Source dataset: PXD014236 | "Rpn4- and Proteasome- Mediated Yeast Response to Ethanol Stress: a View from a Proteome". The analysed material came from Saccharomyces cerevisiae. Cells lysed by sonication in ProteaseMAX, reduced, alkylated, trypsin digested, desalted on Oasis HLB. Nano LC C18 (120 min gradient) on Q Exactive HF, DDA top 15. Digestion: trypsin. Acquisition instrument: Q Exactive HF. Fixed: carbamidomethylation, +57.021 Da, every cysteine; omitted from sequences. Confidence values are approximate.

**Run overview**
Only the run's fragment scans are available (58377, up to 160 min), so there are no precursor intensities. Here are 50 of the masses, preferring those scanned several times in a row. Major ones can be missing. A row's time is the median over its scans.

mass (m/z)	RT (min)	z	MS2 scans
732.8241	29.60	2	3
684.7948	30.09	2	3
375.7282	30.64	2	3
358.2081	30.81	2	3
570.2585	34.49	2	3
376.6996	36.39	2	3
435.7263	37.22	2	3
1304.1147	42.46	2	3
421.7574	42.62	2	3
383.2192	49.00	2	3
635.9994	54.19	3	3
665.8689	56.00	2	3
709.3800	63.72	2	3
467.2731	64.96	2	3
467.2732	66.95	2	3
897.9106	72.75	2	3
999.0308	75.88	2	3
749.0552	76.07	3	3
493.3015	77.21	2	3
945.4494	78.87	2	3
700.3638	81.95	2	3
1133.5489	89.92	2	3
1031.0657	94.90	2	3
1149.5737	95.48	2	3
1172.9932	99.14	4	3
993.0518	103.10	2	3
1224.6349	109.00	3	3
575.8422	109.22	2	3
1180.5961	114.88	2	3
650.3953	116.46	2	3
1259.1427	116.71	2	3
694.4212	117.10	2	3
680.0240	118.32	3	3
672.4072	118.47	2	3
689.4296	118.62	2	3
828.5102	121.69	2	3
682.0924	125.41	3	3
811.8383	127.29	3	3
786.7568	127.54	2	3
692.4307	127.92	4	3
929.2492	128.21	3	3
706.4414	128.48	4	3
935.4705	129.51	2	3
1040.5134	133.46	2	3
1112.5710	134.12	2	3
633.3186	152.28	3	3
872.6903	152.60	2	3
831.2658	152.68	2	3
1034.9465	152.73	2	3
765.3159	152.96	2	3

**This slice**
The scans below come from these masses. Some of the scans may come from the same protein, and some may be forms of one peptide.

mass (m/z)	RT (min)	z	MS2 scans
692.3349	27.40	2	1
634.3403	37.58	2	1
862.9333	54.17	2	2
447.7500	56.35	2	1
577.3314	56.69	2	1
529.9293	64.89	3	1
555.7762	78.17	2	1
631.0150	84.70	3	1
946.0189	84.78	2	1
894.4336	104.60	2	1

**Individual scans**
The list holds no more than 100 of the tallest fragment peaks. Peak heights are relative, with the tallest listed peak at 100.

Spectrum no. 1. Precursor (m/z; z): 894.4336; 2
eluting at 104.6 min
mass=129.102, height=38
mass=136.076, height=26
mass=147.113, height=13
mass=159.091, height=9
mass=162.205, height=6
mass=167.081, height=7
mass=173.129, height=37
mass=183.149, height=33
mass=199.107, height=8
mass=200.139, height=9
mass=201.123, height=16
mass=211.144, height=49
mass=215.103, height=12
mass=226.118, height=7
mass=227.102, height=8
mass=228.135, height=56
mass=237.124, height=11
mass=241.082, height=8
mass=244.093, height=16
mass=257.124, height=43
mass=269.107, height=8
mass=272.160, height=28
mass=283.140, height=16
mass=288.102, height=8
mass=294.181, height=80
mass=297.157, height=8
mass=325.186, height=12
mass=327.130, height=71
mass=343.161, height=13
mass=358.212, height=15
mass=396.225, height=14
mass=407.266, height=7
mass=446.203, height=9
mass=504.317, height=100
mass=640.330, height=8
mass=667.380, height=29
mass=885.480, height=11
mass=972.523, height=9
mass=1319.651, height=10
Explained peaks: 147.113 y(1), 294.181 y(2), 407.266 y(3), 504.317 y(4), 667.380 y(5), 885.480 y(7), 972.523 y(8), 228.135 b(3), 343.161 b(4), 129.102 y(1)-H2O, 200.139 a(3), 183.149 int(PI-CO), 211.144 int(PI), 215.103 int(VD), 327.130 int(DPN), 358.212 int(PIF), 136.076 imm(Y)
Leading candidate: AGVDPNDFSAFYPIFK
Estimated probability: 0.99
Source protein: Dihydroorotase (URA4, P20051)

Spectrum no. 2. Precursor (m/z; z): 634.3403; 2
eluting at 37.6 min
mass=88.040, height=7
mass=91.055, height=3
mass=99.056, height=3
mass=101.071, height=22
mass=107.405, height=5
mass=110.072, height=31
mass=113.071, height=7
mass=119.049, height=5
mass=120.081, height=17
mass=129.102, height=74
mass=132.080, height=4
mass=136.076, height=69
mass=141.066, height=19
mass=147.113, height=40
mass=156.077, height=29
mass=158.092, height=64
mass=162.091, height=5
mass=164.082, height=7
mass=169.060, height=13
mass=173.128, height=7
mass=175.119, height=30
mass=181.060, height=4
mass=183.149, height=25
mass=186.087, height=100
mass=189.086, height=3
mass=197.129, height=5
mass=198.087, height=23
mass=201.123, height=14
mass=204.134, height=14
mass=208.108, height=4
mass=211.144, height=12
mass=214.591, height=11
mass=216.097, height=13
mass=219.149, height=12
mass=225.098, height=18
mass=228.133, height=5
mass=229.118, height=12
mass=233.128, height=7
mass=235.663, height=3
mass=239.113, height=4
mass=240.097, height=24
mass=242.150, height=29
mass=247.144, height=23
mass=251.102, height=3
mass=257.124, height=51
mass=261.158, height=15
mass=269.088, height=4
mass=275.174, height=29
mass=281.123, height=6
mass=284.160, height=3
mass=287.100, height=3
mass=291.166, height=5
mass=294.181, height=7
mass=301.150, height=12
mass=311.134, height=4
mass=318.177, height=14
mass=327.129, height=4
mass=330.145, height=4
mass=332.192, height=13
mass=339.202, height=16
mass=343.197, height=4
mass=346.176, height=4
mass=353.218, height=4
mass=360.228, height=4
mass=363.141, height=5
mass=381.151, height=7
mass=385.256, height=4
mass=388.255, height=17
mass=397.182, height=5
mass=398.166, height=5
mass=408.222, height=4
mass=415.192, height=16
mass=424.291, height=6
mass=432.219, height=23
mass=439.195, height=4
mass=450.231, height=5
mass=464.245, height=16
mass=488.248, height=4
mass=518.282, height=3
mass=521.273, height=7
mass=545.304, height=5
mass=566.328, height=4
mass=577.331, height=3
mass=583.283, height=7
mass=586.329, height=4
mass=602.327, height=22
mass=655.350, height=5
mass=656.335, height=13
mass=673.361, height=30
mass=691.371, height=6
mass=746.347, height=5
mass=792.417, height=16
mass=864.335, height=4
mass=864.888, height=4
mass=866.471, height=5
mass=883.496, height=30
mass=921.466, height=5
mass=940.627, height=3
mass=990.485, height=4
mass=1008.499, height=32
Explained peaks: 147.113 y(1), 204.134 y(2), 318.177 y(3), 432.219 y(4), 545.304 y(5), 602.327 y(6), 673.361 y(7), 883.496 y(9), 186.087 b(2), 257.124 b(3), 129.102 y(1)-H2O, 301.150 y(3)-NH3, 415.192 y(4)-NH3, 656.335 y(7)-NH3, 866.471 y(9)-NH3, 169.060 b(2)-NH3, 239.113 b(3)-H2O, 240.097 b(3)-NH3, 158.092 a(2), 242.150 int(IAG), 339.202 int(QPI), 566.328 int(PIAGLN), 101.071 imm(Q)
Leading candidate: NAAQPIAGLNNGK
Estimated probability: 0.99
Source protein: Protein HOR7 (HOR7, Q05827)

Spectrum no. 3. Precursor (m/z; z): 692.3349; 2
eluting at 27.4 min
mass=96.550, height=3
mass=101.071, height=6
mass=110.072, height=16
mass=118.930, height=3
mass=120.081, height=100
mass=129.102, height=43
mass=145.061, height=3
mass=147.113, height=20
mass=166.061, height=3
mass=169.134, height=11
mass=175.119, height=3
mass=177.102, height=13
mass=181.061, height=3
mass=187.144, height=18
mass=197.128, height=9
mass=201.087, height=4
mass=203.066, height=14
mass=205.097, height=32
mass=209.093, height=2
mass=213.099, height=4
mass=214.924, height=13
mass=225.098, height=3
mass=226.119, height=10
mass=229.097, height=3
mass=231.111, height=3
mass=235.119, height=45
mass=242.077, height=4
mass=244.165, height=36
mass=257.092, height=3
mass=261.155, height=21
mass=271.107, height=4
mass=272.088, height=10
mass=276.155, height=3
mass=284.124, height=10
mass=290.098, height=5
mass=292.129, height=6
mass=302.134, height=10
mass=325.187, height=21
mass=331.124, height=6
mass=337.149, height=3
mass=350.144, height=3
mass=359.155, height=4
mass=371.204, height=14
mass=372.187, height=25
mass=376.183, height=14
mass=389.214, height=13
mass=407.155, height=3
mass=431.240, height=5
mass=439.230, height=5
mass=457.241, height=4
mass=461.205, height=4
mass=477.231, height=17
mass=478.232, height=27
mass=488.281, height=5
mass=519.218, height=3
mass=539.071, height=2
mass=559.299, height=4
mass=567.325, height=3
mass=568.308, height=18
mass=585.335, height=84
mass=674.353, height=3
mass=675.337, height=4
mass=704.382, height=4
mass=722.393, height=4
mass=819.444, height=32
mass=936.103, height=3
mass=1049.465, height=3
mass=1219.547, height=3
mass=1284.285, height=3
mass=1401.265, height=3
Explained peaks: 147.113 y(1), 261.155 y(2), 389.214 y(3), 488.281 y(4), 585.335 y(5), 722.393 y(6), 819.444 y(7), 205.097 b(2), 292.129 b(3), 407.155 b(4), 129.102 y(1)-H2O, 371.204 y(3)-H2O, 372.187 y(3)-NH3, 568.308 y(5)-NH3, 1219.547 b(12)-H2O, 177.102 a(2), 145.061 int(GS), 169.134 int(PV-CO), 197.128 int(PV), 203.066 int(SD), 235.119 int(PH), 272.088 int(SDS-H2O), 290.098 int(SDS), 325.187 int(PVQ), 431.240 int(PHPV), 439.230 int(PVQN), 559.299 int(PHPVQ), 101.071 imm(Q), 110.072 imm(H), 120.081 imm(F)
Leading candidate: FGSDSAPHPVQNK
Estimated probability: 0.99
Source protein: Dihydroorotase (URA4, P20051)

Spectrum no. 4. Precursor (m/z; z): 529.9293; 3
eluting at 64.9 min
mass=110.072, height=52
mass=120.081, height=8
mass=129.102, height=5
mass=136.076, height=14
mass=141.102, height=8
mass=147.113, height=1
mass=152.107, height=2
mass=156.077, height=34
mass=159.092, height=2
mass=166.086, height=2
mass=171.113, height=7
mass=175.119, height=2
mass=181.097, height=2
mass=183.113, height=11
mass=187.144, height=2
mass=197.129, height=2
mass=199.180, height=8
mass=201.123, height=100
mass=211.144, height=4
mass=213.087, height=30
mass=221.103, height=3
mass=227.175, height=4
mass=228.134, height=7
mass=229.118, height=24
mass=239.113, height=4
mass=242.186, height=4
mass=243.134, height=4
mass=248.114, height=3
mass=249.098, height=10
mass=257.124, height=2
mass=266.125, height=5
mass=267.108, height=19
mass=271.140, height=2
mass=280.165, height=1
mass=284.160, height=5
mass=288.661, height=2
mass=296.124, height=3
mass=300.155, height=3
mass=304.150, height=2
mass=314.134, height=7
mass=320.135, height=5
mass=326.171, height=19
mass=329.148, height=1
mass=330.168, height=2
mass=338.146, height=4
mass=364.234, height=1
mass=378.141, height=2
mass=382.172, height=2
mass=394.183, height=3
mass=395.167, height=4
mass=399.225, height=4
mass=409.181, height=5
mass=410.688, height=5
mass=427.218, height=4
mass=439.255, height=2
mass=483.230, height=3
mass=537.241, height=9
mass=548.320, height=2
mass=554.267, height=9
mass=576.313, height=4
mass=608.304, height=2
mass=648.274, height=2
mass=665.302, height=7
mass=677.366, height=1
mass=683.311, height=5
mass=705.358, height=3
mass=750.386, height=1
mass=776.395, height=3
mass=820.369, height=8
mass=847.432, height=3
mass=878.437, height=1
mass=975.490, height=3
Explained peaks: 156.077 y(1), 483.230 y(4), 554.267 y(5), 683.311 y(6), 820.369 y(7), 410.688 y(7)++, 229.118 b(2), 330.168 b(3), 427.218 b(4), 266.125 y(2)-H2O, 267.108 y(2)-NH3, 394.183 y(3)-H2O, 395.167 y(3)-NH3, 537.241 y(5)-NH3, 665.302 y(6)-H2O, 201.123 a(2), 399.225 a(4), 199.180 int(LI-CO), 213.087 int(PD), 227.175 int(LI), 257.124 int(QQ), 271.140 int(AAQ), 296.124 int(TPD-H2O), 314.134 int(TPD), 320.135 int(HEA-H2O), 326.171 int(PDL), 338.146 int(HEA), 364.234 int(LIH), 409.181 int(HEAA), 439.255 int(PDLI), 576.313 int(PDLIH), 705.358 int(PDLIHE), 110.072 imm(H)
Leading candidate: DLTPDLIHEAAQQH
Estimated probability: 0.99
Source protein: Dihydroorotase (URA4, P20051)

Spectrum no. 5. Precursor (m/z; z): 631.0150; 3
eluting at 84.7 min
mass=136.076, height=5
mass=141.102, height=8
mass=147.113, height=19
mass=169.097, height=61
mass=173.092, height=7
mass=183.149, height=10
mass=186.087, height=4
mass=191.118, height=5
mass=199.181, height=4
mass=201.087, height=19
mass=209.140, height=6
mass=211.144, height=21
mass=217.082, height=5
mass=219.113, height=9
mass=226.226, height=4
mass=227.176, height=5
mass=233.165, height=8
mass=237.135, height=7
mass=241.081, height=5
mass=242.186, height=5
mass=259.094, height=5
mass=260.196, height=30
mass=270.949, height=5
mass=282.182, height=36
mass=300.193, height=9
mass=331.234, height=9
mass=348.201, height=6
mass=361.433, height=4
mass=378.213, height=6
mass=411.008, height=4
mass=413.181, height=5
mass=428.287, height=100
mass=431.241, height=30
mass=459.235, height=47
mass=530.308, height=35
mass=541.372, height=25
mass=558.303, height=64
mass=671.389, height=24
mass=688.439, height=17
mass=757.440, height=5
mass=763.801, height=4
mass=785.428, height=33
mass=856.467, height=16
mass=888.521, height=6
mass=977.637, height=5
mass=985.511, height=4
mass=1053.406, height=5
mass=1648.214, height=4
Explained peaks: 147.113 y(1), 260.196 y(2), 331.234 y(3), 428.287 y(4), 541.372 y(5), 688.439 y(6), 888.521 y(8), 242.186 y(2)-H2O, 459.235 b(4)-H2O, 558.303 b(5)-H2O, 671.389 b(6)-H2O, 785.428 b(7)-H2O, 856.467 b(8)-H2O, 985.511 b(9)-H2O, 141.102 int(PA-CO), 169.097 int(PA), 173.092 int(AE-CO), 183.149 int(PI-CO), 186.087 int(NA), 191.118 int(AF-CO), 201.087 int(AE), 209.140 int(HV-CO), 211.144 int(PI), 219.113 int(AF), 237.135 int(HV), 241.081 int(EE-H2O), 259.094 int(EE), 282.182 int(LPA), 348.201 int(PIH)
Leading candidate: EPIHVLNAEEAFLPALK
Estimated probability: 0.90
Source protein: Dihydroorotase (URA4, P20051)

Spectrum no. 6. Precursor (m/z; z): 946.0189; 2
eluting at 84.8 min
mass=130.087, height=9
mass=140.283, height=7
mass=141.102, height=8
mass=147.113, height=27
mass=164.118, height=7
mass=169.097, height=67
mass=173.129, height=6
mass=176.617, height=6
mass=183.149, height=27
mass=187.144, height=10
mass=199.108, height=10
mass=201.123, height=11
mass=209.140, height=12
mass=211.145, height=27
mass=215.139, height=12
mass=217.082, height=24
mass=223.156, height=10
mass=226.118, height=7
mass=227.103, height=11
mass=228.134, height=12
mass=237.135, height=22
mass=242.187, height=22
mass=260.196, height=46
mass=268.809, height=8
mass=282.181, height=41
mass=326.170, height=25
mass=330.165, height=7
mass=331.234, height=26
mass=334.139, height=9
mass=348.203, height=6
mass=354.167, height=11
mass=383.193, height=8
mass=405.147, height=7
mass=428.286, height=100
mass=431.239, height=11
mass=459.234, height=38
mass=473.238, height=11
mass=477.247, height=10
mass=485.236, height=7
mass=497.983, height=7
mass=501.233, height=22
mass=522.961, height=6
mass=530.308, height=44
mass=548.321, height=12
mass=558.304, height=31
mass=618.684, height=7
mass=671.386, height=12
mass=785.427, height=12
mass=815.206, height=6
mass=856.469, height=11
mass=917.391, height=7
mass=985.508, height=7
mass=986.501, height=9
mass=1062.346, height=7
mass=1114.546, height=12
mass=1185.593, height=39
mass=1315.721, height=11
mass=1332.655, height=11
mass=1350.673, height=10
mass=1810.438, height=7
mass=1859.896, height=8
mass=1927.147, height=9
The same neutral mass as scan 5, in a different charge state and at about the same time. Shared peaks include that scan's y(1), y(2), y(3) and y(4).
Explained peaks: 147.113 y(1), 260.196 y(2), 331.234 y(3), 428.286 y(4), 1315.721 y(12), 227.103 b(2), 477.247 b(4), 1350.673 b(12), 130.087 y(1)-NH3, 242.187 y(2)-H2O, 459.234 b(4)-H2O, 558.304 b(5)-H2O, 671.386 b(6)-H2O, 785.427 b(7)-H2O, 856.469 b(8)-H2O, 985.508 b(9)-H2O, 986.501 b(9)-NH3, 1114.546 b(10)-H2O, 1185.593 b(11)-H2O, 1332.655 b(12)-H2O, 199.108 a(2), 141.102 int(PA-CO), 169.097 int(PA), 183.149 int(PI-CO), 209.140 int(HV-CO), 211.145 int(PI), 228.134 int(LN), 237.135 int(HV), 282.181 int(LPA), 348.203 int(PIH)
Leading candidate: EPIHVLNAEEAFLPALK
Estimated probability: 0.99
Source protein: Dihydroorotase (URA4, P20051)

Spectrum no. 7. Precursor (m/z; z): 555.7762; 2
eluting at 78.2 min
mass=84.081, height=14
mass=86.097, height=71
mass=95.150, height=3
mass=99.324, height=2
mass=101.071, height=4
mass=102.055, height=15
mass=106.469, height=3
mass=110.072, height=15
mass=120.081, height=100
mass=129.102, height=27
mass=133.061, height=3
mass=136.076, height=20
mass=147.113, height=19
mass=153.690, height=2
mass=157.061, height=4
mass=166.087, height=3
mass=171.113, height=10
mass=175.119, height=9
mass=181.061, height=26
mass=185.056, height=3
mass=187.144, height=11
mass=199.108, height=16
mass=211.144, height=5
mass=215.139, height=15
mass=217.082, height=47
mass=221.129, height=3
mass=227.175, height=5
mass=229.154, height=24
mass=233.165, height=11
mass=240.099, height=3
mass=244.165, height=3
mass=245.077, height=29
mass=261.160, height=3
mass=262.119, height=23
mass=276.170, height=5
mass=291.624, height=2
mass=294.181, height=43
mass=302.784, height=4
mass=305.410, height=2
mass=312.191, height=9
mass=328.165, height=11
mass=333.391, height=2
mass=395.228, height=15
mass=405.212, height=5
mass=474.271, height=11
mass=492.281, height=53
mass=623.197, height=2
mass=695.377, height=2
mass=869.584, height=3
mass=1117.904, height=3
Explained peaks: 147.113 y(1), 294.181 y(2), 395.228 y(3), 492.281 y(4), 245.077 b(2), 129.102 y(1)-H2O, 276.170 y(2)-H2O, 474.271 y(4)-H2O, 217.082 a(2), 171.113 int(PT-CO), 199.108 int(PT), 211.144 int(IP), 262.119 int(FN), 312.191 int(IPT), 84.081 imm(K-NH3), 86.097 imm(L/I), 102.055 imm(E), 120.081 imm(F)
Leading candidate: DEFNIPTFK
Estimated probability: 0.95
Source protein: Kynureninase (BNA5, Q05979)

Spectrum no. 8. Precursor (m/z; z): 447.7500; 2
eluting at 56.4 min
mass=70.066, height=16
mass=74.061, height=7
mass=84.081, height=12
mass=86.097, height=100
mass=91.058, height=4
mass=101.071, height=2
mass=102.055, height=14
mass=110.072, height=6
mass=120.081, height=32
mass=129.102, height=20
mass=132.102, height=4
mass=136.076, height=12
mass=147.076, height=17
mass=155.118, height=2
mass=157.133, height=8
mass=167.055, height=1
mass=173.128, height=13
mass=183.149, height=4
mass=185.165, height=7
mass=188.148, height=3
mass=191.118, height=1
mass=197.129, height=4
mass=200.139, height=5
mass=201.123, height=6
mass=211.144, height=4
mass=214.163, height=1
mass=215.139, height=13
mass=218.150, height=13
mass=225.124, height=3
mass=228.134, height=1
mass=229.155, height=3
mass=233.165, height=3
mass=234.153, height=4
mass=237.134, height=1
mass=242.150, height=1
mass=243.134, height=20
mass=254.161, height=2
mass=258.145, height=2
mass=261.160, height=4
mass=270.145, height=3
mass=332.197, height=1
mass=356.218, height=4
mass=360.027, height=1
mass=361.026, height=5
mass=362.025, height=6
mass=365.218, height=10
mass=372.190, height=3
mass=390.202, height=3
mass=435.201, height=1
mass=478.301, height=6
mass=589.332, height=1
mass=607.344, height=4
Explained peaks: 218.150 y(2), 365.218 y(3), 478.301 y(4), 607.344 y(5), 129.102 y(1)-H2O, 200.139 y(2)-H2O, 201.123 y(2)-NH3, 589.332 y(5)-H2O, 270.145 b(3)-H2O, 147.076 a(2), 215.139 int(LE-CO), 225.124 int(LE-H2O), 233.165 int(LF-CO), 243.134 int(LE), 261.160 int(LF), 332.197 int(LFA), 356.218 int(LEL), 372.190 int(ELF-H2O), 390.202 int(ELF), 84.081 imm(K-NH3), 86.097 imm(L/I), 102.055 imm(E), 120.081 imm(F)
Leading candidate: SSLELFAK
Estimated probability: 0.98
Source protein: Kynureninase (BNA5, Q05979)

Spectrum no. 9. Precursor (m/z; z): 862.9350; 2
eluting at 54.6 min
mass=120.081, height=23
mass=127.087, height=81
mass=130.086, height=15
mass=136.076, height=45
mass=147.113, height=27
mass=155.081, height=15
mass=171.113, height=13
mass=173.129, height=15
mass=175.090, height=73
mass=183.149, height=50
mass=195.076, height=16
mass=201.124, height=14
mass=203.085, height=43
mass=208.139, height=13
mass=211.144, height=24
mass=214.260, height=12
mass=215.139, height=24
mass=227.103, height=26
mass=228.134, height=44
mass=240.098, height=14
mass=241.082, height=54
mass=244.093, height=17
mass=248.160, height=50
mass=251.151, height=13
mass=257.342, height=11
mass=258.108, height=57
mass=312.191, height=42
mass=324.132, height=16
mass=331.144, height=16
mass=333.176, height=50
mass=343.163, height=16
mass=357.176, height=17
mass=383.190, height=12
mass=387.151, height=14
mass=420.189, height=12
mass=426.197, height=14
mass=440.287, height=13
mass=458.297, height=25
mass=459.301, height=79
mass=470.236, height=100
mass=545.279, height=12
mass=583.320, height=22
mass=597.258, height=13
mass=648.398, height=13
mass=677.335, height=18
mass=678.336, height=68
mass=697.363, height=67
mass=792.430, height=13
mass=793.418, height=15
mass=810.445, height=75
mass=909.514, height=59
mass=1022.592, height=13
Explained peaks: 147.113 y(1), 333.176 y(3), 470.236 y(4), 583.320 y(5), 697.363 y(6), 810.445 y(7), 909.514 y(8), 1022.592 y(9), 203.085 b(2), 331.144 b(3), 130.086 y(1)-NH3, 792.430 y(7)-H2O, 793.418 y(7)-NH3, 175.090 a(2), 324.132 int(HGE), 357.176 int(ENL), 387.151 int(QEE), 440.287 int(NLVL)
Leading candidate: AMQEENLVLNLHGEK
Estimated probability: 0.99
Source protein: Dihydroorotase (URA4, P20051)

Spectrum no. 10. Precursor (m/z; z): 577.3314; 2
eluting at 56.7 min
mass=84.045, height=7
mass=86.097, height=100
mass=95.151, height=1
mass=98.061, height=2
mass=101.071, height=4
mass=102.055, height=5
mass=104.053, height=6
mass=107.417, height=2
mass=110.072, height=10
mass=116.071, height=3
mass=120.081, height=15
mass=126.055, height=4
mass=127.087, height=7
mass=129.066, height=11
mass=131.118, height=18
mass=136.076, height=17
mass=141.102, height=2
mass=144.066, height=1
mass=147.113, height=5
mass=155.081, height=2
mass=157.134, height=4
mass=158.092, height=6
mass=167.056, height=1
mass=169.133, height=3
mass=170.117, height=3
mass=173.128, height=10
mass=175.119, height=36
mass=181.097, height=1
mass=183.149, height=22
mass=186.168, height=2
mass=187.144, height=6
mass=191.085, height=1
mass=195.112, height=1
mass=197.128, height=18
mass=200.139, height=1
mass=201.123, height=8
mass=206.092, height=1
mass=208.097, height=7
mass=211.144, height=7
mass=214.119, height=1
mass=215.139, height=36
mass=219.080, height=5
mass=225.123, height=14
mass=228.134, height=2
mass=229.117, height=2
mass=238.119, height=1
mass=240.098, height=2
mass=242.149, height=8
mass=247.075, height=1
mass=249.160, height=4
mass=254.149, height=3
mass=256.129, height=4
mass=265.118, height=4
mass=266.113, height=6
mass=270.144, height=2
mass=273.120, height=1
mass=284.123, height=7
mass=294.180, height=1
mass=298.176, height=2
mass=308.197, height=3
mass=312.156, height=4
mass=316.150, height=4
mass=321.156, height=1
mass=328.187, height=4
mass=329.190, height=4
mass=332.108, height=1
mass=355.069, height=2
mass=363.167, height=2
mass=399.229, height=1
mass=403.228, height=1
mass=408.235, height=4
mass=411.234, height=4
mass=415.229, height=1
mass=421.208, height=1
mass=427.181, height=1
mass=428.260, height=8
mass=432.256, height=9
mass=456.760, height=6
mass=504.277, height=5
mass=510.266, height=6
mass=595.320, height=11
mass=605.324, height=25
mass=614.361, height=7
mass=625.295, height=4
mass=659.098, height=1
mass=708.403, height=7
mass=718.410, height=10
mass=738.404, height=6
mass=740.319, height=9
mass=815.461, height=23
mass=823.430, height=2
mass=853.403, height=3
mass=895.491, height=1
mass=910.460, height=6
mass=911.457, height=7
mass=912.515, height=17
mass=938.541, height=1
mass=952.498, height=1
Explained peaks: 175.119 y(1), 403.228 y(3), 504.277 y(4), 605.324 y(5), 718.410 y(6), 815.461 y(7), 408.235 y(7)++, 912.515 y(8), 456.760 y(8)++, 242.149 b(2), 158.092 y(1)-NH3, 273.120 y(2)-NH3, 399.229 y(7)-H2O++, 895.491 y(8)-NH3, 225.123 b(2)-NH3, 308.197 int(PPI), 84.045 imm(Q-NH3), 86.097 imm(L/I), 101.071 imm(Q)
Leading candidate: LQPPITTLDR
Estimated probability: 0.99
Source protein: Dihydroorotase (URA4, P20051)

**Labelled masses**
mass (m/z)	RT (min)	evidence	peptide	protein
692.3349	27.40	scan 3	FGSDSAPHPVQNK	URA4
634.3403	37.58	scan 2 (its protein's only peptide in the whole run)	NAAQPIAGLNNGK	HOR7 (rests on one peptide)
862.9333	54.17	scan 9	AMQEENLVLNLHGEK	URA4
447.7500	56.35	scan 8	SSLELFAK	BNA5
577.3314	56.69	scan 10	LQPPITTLDR	URA4
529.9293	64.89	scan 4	DLTPDLIHEAAQQH	URA4
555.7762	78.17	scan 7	DEFNIPTFK	BNA5
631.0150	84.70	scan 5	EPIHVLNAEEAFLPALK	URA4
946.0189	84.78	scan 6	EPIHVLNAEEAFLPALK	URA4
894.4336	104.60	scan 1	AGVDPNDFSAFYPIFK	URA4

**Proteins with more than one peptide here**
- Scans 1, 3, 4, 5, 6, 9 and 10: 6 peptides of Dihydroorotase (URA4, P20051). These scans cover residues 44-53, 79-92, 110-140, 149-165 and 255-267 of its 364 residues.
- Scans 7 and 8: 2 peptides of Kynureninase (BNA5, Q05979). These scans cover residues 17-25 and 325-332 of its 453 residues.